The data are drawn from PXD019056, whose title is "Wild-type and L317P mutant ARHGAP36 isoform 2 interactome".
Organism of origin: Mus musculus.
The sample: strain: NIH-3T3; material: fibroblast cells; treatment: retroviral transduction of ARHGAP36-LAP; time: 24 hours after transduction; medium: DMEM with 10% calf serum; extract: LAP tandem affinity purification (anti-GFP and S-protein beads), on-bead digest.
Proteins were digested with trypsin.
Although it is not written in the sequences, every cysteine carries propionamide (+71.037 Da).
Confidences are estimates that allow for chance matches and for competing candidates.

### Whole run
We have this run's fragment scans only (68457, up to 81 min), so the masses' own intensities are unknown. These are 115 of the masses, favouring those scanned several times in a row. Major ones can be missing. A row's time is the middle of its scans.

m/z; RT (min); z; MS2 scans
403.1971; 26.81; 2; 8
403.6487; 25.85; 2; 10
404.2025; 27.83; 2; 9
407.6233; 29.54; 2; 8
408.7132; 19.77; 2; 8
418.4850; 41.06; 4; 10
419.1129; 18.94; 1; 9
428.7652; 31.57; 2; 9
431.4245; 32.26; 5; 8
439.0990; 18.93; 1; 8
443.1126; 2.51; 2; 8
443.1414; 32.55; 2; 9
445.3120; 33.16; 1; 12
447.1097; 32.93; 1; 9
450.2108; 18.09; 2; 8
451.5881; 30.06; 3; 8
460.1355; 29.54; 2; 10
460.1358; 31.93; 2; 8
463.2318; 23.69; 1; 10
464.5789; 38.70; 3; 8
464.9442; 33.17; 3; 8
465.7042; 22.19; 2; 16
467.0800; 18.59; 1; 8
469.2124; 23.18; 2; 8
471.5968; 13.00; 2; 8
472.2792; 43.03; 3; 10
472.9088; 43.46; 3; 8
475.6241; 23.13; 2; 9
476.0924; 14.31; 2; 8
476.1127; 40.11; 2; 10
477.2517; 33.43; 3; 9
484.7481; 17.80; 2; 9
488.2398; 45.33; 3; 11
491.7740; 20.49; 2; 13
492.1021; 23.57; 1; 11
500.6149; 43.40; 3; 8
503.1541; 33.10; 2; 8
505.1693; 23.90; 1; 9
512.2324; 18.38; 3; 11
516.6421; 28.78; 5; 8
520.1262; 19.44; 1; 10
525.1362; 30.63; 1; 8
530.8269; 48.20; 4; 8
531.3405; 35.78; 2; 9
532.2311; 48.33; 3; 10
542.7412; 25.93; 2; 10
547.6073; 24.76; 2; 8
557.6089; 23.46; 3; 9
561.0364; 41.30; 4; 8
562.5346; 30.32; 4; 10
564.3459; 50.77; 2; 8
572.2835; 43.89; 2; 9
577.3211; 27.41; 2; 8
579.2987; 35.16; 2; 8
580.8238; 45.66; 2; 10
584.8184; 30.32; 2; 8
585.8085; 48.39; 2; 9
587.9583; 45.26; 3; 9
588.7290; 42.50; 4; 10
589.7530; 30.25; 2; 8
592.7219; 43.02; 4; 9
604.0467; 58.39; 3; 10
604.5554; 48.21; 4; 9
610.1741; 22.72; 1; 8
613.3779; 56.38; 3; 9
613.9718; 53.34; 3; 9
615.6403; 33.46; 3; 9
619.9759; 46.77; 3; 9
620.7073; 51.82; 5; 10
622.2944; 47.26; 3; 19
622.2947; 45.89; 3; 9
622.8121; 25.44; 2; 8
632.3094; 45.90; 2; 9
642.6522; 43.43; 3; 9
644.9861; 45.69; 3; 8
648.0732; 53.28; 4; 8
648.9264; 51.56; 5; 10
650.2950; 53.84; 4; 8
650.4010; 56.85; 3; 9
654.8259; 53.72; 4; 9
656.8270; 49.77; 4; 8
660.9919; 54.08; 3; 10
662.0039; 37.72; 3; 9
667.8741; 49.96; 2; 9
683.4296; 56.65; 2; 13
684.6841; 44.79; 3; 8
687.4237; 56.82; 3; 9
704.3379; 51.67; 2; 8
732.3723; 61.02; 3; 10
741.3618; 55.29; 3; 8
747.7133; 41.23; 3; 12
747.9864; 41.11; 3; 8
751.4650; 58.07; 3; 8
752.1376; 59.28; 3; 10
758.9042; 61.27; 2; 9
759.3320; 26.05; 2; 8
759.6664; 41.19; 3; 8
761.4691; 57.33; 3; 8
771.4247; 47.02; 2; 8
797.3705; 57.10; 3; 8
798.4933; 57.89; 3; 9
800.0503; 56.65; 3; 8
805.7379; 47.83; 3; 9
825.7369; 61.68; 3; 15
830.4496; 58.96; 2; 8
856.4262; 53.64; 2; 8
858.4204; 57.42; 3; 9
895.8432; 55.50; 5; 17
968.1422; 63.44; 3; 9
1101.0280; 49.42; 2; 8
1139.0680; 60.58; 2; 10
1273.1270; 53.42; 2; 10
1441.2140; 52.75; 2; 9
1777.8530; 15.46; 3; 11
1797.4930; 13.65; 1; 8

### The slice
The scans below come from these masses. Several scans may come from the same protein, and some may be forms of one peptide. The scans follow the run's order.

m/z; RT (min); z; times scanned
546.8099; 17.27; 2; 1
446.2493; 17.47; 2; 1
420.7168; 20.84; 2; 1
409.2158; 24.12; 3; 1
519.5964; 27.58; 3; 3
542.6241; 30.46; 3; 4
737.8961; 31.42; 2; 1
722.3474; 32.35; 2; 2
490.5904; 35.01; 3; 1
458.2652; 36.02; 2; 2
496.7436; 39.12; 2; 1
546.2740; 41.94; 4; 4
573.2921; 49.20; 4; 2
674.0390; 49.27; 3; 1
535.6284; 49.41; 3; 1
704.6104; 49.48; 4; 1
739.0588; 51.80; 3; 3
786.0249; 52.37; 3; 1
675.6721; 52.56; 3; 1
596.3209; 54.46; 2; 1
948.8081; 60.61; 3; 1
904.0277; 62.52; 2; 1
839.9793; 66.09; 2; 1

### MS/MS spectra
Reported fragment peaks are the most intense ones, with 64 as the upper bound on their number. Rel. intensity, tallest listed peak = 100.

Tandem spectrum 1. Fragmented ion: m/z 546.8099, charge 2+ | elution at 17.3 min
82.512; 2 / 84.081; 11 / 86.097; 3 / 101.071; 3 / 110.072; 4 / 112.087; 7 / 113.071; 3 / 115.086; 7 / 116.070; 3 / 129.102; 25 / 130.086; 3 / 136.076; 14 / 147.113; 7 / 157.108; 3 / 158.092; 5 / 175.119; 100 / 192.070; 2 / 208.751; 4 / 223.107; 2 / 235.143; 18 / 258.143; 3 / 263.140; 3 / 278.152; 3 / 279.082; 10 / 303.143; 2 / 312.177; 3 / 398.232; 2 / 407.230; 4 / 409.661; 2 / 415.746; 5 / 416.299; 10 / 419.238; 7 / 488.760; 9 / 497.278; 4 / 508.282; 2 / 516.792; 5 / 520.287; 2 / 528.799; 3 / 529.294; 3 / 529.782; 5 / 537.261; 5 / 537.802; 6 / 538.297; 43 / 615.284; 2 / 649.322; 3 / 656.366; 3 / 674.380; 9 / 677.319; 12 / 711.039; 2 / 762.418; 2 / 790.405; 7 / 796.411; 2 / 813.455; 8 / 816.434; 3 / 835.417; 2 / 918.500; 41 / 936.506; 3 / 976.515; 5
Proposed peptide: VYREELKR (confidence 99%)
Annotated peaks: 175.119 (y1), 416.299 (y3), 674.380 (y5), 415.746 (y6++), 497.278 (y7++), 263.140 (b2), 419.238 (b3), 677.319 (b5), 790.405 (b6), 918.500 (b7), 157.108 (y1-H2O), 158.092 (y1-NH3), 656.366 (y5-H2O), 813.455 (y6-NH3), 407.230 (y6-NH3++), 976.515 (y7-NH3), 488.760 (y7-NH3++), 235.143 (a2), 537.802 (prec-H2O++), 538.297 (prec-NH3++), 84.081 (immonium K-NH3), 86.097 (immonium L/I), 112.087 (immonium R-NH3), 136.076 (immonium Y)

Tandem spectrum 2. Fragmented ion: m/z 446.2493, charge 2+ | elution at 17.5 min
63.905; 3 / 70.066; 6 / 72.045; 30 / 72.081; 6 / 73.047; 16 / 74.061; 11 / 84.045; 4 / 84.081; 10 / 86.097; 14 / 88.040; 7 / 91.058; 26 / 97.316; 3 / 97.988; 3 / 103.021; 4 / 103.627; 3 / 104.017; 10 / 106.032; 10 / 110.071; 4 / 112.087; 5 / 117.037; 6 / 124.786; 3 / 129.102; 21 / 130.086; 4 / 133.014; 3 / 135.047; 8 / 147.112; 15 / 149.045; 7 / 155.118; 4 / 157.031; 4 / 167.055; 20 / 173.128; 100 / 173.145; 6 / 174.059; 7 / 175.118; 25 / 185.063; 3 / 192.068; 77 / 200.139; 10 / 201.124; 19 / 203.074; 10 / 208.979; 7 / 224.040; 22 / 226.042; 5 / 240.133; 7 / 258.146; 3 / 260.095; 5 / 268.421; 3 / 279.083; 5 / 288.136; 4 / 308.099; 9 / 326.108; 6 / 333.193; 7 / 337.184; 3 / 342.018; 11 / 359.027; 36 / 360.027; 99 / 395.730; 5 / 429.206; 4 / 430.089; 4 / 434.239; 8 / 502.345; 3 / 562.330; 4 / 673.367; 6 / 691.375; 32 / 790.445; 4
Proposed peptide: TVEKTWK (confidence 99%)
Annotated peaks: 147.112 (y1), 333.193 (y2), 434.239 (y3), 562.330 (y4), 691.375 (y5), 790.445 (y6), 395.730 (y6++), 201.124 (b2), 129.102 (y1-H2O), 130.086 (y1-NH3), 673.367 (y5-H2O), 337.184 (y5-H2O++), 74.061 (a1), 173.128 (a2), 72.081 (immonium V), 84.045 (immonium E-H2O), 84.081 (immonium K-NH3)

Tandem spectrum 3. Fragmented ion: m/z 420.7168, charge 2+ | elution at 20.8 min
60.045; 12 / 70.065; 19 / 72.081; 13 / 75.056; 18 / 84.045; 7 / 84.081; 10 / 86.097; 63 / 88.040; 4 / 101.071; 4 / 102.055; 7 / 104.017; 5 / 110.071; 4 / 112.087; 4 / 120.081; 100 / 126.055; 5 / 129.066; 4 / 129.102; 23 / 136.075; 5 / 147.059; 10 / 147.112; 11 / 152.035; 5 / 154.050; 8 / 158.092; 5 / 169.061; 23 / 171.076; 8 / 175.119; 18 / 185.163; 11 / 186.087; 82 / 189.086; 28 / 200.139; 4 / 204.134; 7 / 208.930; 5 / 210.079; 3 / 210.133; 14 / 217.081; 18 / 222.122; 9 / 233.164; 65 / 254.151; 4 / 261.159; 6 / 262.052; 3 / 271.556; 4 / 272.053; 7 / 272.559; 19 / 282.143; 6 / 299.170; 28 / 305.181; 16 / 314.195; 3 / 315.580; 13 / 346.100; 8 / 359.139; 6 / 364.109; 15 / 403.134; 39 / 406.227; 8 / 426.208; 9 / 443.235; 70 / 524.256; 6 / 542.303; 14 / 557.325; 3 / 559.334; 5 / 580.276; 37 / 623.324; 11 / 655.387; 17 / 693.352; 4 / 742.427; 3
Proposed peptide: FICTTGK (confidence 99%)
Annotated peaks: 147.112 (y1), 204.134 (y2), 305.181 (y3), 406.227 (y4), 580.276 (y5), 693.352 (y6), 261.159 (b2), 129.102 (y1-H2O), 233.164 (a2), 84.081 (immonium K-NH3), 86.097 (immonium L/I), 120.081 (immonium F)
Apparently also in the isolation window: QGIVPGNR (2+, m/z 420.74): 175.119 (y1), 186.087 (b2), 299.170 (b3), 443.235 (y4), 542.303 (y5), 655.387 (y6)

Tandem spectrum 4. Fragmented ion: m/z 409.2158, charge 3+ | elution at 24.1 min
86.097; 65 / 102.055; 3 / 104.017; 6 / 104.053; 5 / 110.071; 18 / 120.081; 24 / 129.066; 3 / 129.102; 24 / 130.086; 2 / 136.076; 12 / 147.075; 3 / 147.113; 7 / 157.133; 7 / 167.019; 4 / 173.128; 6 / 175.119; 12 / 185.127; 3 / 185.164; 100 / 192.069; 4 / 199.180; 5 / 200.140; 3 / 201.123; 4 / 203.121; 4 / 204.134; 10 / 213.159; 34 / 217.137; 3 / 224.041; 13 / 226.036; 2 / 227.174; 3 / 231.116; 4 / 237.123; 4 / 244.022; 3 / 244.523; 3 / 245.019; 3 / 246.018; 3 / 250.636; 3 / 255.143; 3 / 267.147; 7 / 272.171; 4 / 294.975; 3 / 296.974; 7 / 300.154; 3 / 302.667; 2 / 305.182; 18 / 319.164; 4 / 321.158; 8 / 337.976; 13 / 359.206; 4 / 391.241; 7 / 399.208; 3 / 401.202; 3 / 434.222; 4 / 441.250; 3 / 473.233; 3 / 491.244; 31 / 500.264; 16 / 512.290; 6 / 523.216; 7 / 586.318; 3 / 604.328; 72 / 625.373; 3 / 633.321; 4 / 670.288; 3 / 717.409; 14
Proposed peptide: KMVVMHPMPR (confidence 90%)
Annotated peaks: 175.119 (y1), 272.171 (y2), 500.264 (y4), 250.636 (y4++), 319.164 (y5++), 434.222 (y7++), 255.143 (y2-NH3), 441.250 (b4-NH3), 104.053 (immonium M), 110.071 (immonium H)
Apparently also in the isolation window: VLLGETGK (2+, m/z 408.74): 147.113 (y1), 204.134 (y2), 213.159 (b2), 305.182 (y3), 491.244 (y5), 604.328 (y6), 717.409 (y7)

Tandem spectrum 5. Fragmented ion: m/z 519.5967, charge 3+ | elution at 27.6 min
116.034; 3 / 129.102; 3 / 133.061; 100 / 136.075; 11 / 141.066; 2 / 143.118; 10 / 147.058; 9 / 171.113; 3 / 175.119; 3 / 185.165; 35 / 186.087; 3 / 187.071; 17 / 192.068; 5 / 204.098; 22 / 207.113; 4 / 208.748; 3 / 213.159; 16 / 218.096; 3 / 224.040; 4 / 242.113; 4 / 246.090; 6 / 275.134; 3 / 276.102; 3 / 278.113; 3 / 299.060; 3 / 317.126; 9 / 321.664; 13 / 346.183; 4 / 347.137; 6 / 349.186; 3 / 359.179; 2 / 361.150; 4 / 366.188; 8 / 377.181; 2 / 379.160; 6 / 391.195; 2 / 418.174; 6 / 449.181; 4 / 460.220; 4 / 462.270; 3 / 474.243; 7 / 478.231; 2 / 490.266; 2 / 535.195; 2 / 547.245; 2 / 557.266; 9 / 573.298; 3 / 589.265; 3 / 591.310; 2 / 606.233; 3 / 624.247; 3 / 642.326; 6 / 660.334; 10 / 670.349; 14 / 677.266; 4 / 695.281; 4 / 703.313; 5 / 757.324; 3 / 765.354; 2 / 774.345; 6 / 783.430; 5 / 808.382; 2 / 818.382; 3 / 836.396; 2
Proposed peptide: none found

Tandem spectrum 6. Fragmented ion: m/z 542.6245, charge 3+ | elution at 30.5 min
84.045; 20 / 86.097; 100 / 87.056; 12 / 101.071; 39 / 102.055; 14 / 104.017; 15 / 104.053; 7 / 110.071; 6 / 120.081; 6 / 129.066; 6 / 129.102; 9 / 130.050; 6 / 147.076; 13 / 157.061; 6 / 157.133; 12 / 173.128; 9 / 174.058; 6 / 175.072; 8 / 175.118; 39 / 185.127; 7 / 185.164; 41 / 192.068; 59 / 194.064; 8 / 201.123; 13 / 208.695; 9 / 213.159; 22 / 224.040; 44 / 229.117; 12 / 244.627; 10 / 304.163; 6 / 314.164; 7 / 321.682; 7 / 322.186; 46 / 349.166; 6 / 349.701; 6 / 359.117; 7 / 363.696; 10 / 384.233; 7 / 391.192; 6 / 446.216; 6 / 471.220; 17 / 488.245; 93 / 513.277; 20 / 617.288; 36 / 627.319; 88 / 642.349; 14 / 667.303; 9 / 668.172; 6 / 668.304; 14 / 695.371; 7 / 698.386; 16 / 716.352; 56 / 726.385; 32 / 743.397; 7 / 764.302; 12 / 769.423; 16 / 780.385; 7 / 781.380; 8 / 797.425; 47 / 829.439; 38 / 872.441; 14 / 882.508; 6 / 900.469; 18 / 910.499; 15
Proposed peptide: RVGAENVAIVEPSER (confidence 99%)
Annotated peaks: 175.118 (y1), 304.163 (y2), 391.192 (y3), 488.245 (y4), 244.627 (y4++), 617.288 (y5), 716.352 (y6), 829.439 (y7), 900.469 (y8), 384.233 (b4), 513.277 (b5), 627.319 (b6), 314.164 (b6++), 726.385 (b7), 363.696 (b7++), 797.425 (b8), 910.499 (b9), 471.220 (y4-NH3), 120.081 (b2-NH3++), 882.508 (a9), 101.071 (internal GA-CO), 129.066 (internal GA), 157.133 (internal AI-CO), 185.127 (internal AI), 185.164 (internal IV-CO), 201.123 (internal VE-CO), 213.159 (internal IV), 229.117 (internal VE), 84.045 (immonium E-H2O), 86.097 (immonium L/I), 87.056 (immonium N), 102.055 (immonium E)

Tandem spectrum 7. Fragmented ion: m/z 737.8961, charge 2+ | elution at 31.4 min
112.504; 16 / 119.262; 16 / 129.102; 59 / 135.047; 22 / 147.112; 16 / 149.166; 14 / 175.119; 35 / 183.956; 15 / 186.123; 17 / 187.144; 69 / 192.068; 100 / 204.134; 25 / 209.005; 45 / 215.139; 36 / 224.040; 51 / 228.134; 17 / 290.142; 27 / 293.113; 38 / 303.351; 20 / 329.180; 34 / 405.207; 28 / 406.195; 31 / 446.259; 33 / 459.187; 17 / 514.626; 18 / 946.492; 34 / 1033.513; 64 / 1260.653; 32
Proposed peptide: TLNLSGNELKTER (confidence 99%)
Annotated peaks: 175.119 (y1), 405.207 (y3), 946.492 (y8), 1033.513 (y9), 1260.653 (y11), 215.139 (b2), 329.180 (b3), 187.144 (a2)

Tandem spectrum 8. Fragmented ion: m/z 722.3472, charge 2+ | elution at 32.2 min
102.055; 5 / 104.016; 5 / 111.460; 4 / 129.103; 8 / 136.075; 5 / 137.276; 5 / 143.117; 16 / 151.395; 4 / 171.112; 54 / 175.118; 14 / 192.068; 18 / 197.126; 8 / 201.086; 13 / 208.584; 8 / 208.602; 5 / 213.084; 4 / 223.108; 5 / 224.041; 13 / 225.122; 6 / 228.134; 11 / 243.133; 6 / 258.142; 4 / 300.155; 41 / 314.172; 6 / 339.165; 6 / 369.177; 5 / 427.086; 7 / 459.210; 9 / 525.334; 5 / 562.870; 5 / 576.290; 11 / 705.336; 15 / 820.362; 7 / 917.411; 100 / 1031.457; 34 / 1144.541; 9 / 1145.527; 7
Proposed peptide: VAELNPDENCIR (confidence 99%)
Annotated peaks: 175.118 (y1), 576.290 (y4), 705.336 (y5), 820.362 (y6), 917.411 (y7), 459.210 (y7++), 1031.457 (y8), 1144.541 (y9), 171.112 (b2), 300.155 (b3), 143.117 (a2), 201.086 (internal AE), 225.122 (internal EL-H2O), 228.134 (internal LN), 243.133 (internal EL), 314.172 (internal AEL), 102.055 (immonium E)

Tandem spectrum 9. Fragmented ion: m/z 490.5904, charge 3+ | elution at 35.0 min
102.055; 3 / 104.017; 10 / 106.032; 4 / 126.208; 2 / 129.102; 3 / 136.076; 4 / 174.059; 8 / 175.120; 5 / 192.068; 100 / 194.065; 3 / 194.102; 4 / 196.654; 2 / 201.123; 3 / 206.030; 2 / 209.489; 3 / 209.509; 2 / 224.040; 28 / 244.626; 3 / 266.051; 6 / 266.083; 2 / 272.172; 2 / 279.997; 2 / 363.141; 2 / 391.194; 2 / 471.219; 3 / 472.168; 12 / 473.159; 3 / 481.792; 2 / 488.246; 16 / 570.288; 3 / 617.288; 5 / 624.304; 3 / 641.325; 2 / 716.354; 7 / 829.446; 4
Compared with scan 6, this peptide measures about 156.10 Da lighter. Shared peaks include scan 6's y1, y3, y4, y4++, y5, y6 and y7. Shifted by that mass: that scan's b6 to 471.219 (b5 here), b7 to 570.288 (b6 here), b8 to 641.325 (b7 here).
Proposed peptide: VGAENVAIVEPSER (confidence 99%)
Annotated peaks: 175.120 (y1), 391.194 (y3), 488.246 (y4), 244.626 (y4++), 617.288 (y5), 716.354 (y6), 829.446 (y7), 471.219 (b5), 570.288 (b6), 641.325 (b7), 624.304 (b7-NH3), 129.102 (a2), 102.055 (immonium E)

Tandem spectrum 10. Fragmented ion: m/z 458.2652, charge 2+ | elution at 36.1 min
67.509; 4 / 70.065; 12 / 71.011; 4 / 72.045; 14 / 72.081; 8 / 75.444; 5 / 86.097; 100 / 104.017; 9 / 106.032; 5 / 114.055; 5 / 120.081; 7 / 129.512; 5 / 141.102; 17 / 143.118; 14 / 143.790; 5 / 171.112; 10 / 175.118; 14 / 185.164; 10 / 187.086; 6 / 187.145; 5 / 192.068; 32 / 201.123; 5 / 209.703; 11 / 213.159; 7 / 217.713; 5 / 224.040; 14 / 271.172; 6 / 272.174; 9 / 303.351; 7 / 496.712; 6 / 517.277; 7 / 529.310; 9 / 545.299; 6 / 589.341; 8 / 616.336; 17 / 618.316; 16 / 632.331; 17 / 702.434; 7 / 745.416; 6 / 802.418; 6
Proposed peptide: AVLSSSVPR (confidence 99%)
Annotated peaks: 175.118 (y1), 272.174 (y2), 632.331 (y6), 745.416 (y7), 171.112 (b2), 545.299 (b6), 143.118 (a2), 185.164 (internal VL-CO), 201.123 (internal LS), 213.159 (internal VL), 70.065 (immonium P), 72.081 (immonium V), 86.097 (immonium L/I)

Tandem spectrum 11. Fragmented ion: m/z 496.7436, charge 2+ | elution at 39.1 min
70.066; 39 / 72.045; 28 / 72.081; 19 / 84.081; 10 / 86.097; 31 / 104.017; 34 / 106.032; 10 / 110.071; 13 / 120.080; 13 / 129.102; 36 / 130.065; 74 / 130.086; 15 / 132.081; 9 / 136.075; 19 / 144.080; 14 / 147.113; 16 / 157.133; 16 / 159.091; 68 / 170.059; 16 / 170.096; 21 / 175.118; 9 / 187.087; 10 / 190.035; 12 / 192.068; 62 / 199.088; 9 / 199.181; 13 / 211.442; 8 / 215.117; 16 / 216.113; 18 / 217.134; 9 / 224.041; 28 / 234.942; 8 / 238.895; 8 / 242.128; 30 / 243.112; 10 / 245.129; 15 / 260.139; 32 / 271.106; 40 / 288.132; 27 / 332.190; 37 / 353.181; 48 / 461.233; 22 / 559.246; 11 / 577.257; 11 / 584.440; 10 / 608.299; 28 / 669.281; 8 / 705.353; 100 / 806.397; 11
Proposed peptide: WTPFEGQK (confidence 99%)
Annotated peaks: 147.113 (y1), 332.190 (y3), 461.233 (y4), 608.299 (y5), 705.353 (y6), 353.181 (y6++), 806.397 (y7), 288.132 (b2), 129.102 (y1-H2O), 130.086 (y1-NH3), 260.139 (a2), 559.246 (internal PFEGQ), 70.066 (immonium P), 84.081 (immonium K-NH3), 120.080 (immonium F), 159.091 (immonium W)

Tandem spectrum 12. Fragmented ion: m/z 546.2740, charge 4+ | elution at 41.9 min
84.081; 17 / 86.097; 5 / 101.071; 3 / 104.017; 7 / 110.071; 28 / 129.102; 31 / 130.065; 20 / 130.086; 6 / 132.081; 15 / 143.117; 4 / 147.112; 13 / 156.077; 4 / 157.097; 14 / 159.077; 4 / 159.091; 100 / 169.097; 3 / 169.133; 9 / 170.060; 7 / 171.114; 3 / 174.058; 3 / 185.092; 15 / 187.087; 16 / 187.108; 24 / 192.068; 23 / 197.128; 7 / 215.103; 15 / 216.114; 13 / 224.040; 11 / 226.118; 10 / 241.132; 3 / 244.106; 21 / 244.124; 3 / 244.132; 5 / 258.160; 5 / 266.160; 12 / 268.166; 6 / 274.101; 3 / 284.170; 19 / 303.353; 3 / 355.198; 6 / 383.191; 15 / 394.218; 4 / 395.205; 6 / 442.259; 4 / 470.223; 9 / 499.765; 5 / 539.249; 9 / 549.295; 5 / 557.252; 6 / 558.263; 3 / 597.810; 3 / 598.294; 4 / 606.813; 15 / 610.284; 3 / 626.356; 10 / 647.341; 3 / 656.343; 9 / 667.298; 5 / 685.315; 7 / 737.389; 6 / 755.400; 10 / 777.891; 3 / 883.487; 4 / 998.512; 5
Proposed peptide: SPVADSAGWVDVDKETLQHK (confidence 99%)
Annotated peaks: 147.112 (y1), 284.170 (y2), 626.356 (y5), 755.400 (y6), 883.487 (y7), 442.259 (y7++), 998.512 (y8), 499.765 (y8++), 549.295 (y9++), 606.813 (y10++), 656.343 (y11++), 777.891 (y13++), 185.092 (b2), 355.198 (b4), 470.223 (b5), 557.252 (b6), 685.315 (b8), 129.102 (y1-H2O), 130.086 (y1-NH3), 266.160 (y2-H2O), 394.218 (y3-H2O), 395.205 (y3-NH3), 737.389 (y6-H2O), 597.810 (y10-H2O++), 598.294 (y10-NH3++), 647.341 (y11-H2O++), 539.249 (b6-H2O), 610.284 (b7-H2O), 667.298 (b8-H2O), 157.097 (a2), 143.117 (internal VA-CO), 159.077 (internal SA), 169.133 (internal PV-CO), 171.114 (internal VA), 187.108 (internal VD-CO), 197.128 (internal PV), 215.103 (internal VD), 216.114 (internal GW-CO), 244.106 (internal GW), 268.166 (internal PVA), 274.101 (internal ADS), 383.191 (internal PVAD), 84.081 (immonium K-NH3), 86.097 (immonium L/I), 101.071 (immonium Q), 110.071 (immonium H), 159.091 (immonium W)

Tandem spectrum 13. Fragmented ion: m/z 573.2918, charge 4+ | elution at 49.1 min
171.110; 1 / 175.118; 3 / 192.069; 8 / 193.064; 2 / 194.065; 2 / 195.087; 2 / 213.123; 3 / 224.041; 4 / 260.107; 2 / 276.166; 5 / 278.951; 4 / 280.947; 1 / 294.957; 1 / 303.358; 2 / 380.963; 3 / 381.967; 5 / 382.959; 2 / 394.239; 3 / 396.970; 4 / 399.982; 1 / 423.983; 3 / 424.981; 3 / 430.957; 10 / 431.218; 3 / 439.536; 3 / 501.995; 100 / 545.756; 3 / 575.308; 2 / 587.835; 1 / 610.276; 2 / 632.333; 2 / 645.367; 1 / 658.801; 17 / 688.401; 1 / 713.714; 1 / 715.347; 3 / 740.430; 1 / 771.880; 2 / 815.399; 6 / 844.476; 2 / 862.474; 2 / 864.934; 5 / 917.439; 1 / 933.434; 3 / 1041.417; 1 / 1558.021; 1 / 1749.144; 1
Proposed peptide: no peptide assigned

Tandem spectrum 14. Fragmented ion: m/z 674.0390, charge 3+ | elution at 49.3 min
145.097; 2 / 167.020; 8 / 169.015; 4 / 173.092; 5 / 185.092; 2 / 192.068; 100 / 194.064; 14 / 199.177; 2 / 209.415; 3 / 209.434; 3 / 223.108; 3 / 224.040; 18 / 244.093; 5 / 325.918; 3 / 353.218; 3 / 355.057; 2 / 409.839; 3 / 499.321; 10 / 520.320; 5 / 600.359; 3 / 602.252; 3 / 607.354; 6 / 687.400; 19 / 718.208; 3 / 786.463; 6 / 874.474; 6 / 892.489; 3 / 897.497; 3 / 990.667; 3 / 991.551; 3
Proposed peptide: LGLHVSPSTVDQVSTPLAAK (confidence 90%)
Annotated peaks: 145.097 (y3++), 499.321 (y5), 687.400 (y7), 786.463 (y8), 520.320 (b5), 607.354 (b6), 892.489 (b9), 991.551 (b10), 897.497 (y9-NH3), 874.474 (b9-H2O), 353.218 (internal PLAA)

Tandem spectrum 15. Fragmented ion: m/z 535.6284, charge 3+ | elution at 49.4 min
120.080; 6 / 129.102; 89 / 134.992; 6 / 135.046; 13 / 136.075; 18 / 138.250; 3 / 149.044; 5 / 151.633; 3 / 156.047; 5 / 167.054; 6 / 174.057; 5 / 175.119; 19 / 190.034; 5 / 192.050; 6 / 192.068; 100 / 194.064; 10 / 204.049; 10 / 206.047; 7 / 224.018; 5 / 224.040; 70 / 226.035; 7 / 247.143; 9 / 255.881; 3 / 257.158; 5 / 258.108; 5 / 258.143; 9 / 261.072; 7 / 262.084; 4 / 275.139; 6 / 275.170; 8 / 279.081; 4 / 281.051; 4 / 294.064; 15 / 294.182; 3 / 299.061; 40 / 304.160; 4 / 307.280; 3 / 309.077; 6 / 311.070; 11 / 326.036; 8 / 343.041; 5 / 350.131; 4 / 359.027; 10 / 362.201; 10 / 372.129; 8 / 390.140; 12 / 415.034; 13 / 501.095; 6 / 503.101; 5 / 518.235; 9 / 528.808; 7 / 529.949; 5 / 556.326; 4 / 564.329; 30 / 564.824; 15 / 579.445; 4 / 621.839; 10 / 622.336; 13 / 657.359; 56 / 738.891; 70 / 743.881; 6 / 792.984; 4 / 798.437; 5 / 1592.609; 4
Proposed peptide: KYADALQEIIRER (confidence 99%)
Annotated peaks: 175.119 (y1), 304.160 (y2), 528.808 (y8++), 564.329 (y9++), 621.839 (y10++), 657.359 (y11++), 738.891 (y12++), 275.139 (b5++), 798.437 (y6-NH3), 529.949 (prec-NH3+++), 258.108 (internal ADA), 350.131 (internal YAD), 136.075 (immonium Y), 622.336 (y10++ isotope)

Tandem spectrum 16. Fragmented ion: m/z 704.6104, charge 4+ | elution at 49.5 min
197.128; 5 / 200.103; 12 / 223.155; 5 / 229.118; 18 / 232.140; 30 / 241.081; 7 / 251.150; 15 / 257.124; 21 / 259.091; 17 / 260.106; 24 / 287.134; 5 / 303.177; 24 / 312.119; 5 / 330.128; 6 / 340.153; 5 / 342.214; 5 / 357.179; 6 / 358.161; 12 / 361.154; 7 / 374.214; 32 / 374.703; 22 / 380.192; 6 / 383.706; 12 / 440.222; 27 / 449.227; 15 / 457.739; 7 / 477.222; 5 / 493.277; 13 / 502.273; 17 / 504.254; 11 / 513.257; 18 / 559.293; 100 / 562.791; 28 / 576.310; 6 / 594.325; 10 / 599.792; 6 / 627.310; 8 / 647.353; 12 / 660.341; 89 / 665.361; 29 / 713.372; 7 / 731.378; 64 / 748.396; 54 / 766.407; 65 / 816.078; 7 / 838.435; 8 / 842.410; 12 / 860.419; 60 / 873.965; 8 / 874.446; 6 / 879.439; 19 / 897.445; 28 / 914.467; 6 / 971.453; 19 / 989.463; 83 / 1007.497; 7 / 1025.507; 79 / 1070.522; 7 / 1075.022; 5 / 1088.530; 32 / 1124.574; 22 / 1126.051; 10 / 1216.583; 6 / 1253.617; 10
Proposed peptide: AQGLPVTCEVAPHHLFLNREDLER (confidence 90%)
Annotated peaks: 838.435 (y13++), 559.293 (y13+++), 816.078 (y20+++), 200.103 (b2), 257.124 (b3), 287.134 (y2-NH3)

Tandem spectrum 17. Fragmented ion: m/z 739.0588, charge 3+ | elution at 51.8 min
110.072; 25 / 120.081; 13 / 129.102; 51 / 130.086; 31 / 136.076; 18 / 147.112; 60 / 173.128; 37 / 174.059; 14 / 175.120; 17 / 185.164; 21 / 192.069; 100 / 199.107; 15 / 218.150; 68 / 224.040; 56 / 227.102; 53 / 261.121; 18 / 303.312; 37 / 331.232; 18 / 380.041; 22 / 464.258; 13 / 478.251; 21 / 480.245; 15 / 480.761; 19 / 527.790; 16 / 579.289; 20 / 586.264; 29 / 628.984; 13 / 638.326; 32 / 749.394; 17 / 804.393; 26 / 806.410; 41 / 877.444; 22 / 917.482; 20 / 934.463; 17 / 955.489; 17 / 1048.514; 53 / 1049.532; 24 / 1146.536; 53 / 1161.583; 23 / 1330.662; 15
Proposed peptide: AKNHYEVLVLGGGAGGITMATR (confidence 90%)
Annotated peaks: 175.120 (y1), 478.251 (y4), 579.289 (y5), 749.394 (y7), 806.410 (y8), 877.444 (y9), 934.463 (y10), 1048.514 (y12), 1161.583 (y13), 955.489 (b8), 527.790 (b9++), 110.072 (immonium H), 136.076 (immonium Y)

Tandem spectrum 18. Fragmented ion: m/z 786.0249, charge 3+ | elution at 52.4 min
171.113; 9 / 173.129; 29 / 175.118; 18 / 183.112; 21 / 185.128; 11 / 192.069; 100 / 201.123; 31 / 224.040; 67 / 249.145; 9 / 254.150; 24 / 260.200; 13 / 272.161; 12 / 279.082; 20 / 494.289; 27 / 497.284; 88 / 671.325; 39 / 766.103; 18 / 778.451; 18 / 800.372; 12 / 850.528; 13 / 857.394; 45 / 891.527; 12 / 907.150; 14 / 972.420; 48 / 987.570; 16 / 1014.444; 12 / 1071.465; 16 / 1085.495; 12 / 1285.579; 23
Proposed peptide: VTAVDWHFEEAVDGECPPQR (confidence 99%)
Annotated peaks: 175.118 (y1), 497.284 (y4), 249.145 (y4++), 671.325 (y5), 800.372 (y6), 857.394 (y7), 972.420 (y8), 201.123 (b2), 272.161 (b3), 1085.495 (b9), 1285.579 (b11), 183.112 (b2-H2O), 254.150 (b3-H2O), 173.129 (a2), 171.113 (internal AV)

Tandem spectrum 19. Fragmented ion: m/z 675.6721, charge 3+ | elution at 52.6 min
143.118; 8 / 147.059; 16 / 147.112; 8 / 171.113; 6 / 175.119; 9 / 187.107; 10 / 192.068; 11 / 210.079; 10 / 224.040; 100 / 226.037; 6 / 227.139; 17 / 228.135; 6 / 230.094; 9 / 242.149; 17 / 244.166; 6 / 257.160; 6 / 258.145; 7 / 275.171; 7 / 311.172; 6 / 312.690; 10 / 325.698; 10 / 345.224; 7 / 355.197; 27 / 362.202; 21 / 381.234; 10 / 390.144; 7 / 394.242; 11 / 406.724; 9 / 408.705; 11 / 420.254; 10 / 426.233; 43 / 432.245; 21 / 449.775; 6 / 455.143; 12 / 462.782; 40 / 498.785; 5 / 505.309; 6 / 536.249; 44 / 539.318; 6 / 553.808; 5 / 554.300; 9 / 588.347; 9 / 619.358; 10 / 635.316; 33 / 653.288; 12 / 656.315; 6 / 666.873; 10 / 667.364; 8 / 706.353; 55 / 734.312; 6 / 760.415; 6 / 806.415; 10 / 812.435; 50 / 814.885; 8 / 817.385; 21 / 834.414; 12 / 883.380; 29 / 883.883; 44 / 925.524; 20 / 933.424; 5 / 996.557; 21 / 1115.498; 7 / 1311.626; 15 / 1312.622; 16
Proposed peptide: KYPNVFGIGDCTNLPTSK (confidence 60%)
Annotated peaks: 147.112 (y1), 432.245 (y4), 760.415 (y7), 806.415 (b7)

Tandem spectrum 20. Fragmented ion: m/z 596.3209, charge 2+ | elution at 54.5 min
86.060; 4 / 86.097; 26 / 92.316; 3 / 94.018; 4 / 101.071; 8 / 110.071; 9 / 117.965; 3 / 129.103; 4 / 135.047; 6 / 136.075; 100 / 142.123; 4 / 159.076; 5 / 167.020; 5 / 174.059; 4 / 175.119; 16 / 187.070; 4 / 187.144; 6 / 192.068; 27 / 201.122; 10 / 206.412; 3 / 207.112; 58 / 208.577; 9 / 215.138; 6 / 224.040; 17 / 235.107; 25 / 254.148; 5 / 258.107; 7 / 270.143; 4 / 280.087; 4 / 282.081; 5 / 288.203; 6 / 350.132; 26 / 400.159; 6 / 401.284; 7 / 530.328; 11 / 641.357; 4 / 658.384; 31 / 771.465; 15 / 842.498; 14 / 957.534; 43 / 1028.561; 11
Proposed peptide: YADALQEIIR (confidence 99%)
Annotated peaks: 175.119 (y1), 288.203 (y2), 401.284 (y3), 530.328 (y4), 658.384 (y5), 771.465 (y6), 842.498 (y7), 957.534 (y8), 1028.561 (y9), 235.107 (b2), 350.132 (b3), 641.357 (y5-NH3), 207.112 (a2), 159.076 (internal AD-CO), 187.070 (internal AD), 258.107 (internal QE), 86.097 (immonium L/I), 101.071 (immonium Q), 136.075 (immonium Y)

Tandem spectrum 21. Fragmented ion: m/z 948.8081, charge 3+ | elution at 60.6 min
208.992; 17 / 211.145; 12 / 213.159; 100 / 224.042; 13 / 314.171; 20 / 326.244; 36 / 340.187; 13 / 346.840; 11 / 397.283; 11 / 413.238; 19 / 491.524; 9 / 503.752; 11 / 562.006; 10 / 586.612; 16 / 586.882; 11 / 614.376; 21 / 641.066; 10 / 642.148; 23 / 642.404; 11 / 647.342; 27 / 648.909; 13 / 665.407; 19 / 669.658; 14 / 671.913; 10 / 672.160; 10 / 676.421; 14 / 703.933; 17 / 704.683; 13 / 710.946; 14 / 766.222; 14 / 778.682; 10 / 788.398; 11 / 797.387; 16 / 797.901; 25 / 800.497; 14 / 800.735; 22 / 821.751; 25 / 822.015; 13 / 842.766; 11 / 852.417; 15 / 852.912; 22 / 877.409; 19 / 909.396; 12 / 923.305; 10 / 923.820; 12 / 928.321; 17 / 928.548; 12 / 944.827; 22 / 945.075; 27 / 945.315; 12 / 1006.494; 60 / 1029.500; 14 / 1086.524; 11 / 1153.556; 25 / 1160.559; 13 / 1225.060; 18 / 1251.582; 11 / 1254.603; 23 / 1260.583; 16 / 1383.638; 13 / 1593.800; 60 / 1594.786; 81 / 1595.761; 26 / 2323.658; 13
Proposed peptide: VILAEFDYTAQPLETFPFDQSKER (confidence 90%)
Annotated peaks: 647.342 (y5), 1006.494 (y8), 503.752 (y8++), 1153.556 (y9), 1254.603 (y10), 1383.638 (y11), 1593.800 (y13), 797.387 (y13++), 1086.524 (y18++), 213.159 (b2), 326.244 (b3), 397.283 (b4), 788.398 (y13-H2O++), 852.417 (y14-H2O++), 852.912 (y14-NH3++), 1251.582 (y21-NH3++), 314.171 (internal LAE), 340.187 (internal PLE)

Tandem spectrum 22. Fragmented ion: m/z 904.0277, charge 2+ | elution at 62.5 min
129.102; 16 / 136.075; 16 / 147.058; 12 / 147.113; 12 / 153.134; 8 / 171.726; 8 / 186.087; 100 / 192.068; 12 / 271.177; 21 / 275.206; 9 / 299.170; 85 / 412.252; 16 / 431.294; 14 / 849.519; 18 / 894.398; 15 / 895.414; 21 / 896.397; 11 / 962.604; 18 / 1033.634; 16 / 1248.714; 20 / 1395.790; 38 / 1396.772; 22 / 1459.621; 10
Proposed peptide: ANIIFNTALGTIFGVKK (confidence 99%)
Annotated peaks: 147.113 (y1), 275.206 (y2), 431.294 (y4), 849.519 (y8), 962.604 (y9), 1033.634 (y10), 1248.714 (y12), 1395.790 (y13), 186.087 (b2), 299.170 (b3), 412.252 (b4), 129.102 (y1-H2O), 271.177 (a3)

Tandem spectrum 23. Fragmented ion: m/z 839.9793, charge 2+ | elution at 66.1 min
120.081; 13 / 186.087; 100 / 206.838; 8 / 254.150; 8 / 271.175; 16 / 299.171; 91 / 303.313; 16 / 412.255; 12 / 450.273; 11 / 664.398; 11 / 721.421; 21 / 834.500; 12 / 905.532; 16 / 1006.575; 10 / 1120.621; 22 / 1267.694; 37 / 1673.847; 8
Compared with scan 22, this peptide measures about 128.10 Da lighter. Shared peaks include that scan's b2, b3 and b4. Shifted by that mass: that scan's y8 to 721.421 (y7 here), y9 to 834.500 (y8 here), y10 to 905.532 (y9 here), y12 to 1120.621 (y11 here), y13 to 1267.694 (y12 here).
Proposed peptide: ANIIFNTALGTIFGVK (confidence 99%)
Annotated peaks: 450.273 (y4), 664.398 (y6), 721.421 (y7), 834.500 (y8), 905.532 (y9), 1006.575 (y10), 1120.621 (y11), 1267.694 (y12), 186.087 (b2), 299.171 (b3), 412.255 (b4), 271.175 (a3), 120.081 (immonium F)

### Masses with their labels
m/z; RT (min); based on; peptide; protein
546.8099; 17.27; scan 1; VYREELKR; Anxa1
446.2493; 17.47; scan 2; TVEKTWK; Sqor (or a close relative)
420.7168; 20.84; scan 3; FICTTGK; GFP
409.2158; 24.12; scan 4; KMVVMHPMPR; Cad
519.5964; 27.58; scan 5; no label; -
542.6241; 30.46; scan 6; RVGAENVAIVEPSER; Sqor
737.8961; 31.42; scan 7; TLNLSGNELKTER; Nxf1
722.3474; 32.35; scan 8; VAELNPDENCIR; Sqor
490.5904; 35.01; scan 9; VGAENVAIVEPSER; Sqor
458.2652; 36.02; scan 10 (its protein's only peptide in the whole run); AVLSSSVPR; Gga1 (rests on one peptide)
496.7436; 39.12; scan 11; WTPFEGQK; Cad
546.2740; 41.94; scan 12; SPVADSAGWVDVDKETLQHK; Sqor
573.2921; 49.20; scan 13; no label; -
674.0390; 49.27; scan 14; LGLHVSPSTVDQVSTPLAAK; Baz1a
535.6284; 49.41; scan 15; KYADALQEIIRER; Sqor
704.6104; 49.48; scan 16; AQGLPVTCEVAPHHLFLNREDLER; Cad
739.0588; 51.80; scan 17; AKNHYEVLVLGGGAGGITMATR; Sqor
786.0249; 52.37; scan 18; VTAVDWHFEEAVDGECPPQR; Cad
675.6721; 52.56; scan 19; KYPNVFGIGDCTNLPTSK (uncertain); Sqor, if the peptide is right
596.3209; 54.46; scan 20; YADALQEIIR; Sqor
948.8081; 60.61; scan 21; VILAEFDYTAQPLETFPFDQSKER; Sqor
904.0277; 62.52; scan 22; ANIIFNTALGTIFGVKK; Sqor
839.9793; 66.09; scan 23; ANIIFNTALGTIFGVK; Sqor

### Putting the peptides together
- Scans 2, 6, 8, 9, 12, 15, 17, 20, 21, 22 and 23: 11 peptides of Sulfide:quinone oxidoreductase, mitochondrial (Sqor, Q9R112). These scans cover residues 40-61, 65-79, 118-129, 174-180, 225-253, 307-326 and 388-411 of its 450 residues. 1 of the peptides could also come from a close relative. Scan 19 may belong here too.
- Scans 4, 11, 16 and 18: 4 peptides of Multifunctional protein CAD (Cad, B2RQC6). These scans cover residues 1359-1378, 1629-1652, 1771-1778 and 2178-2187 of its 2225 residues.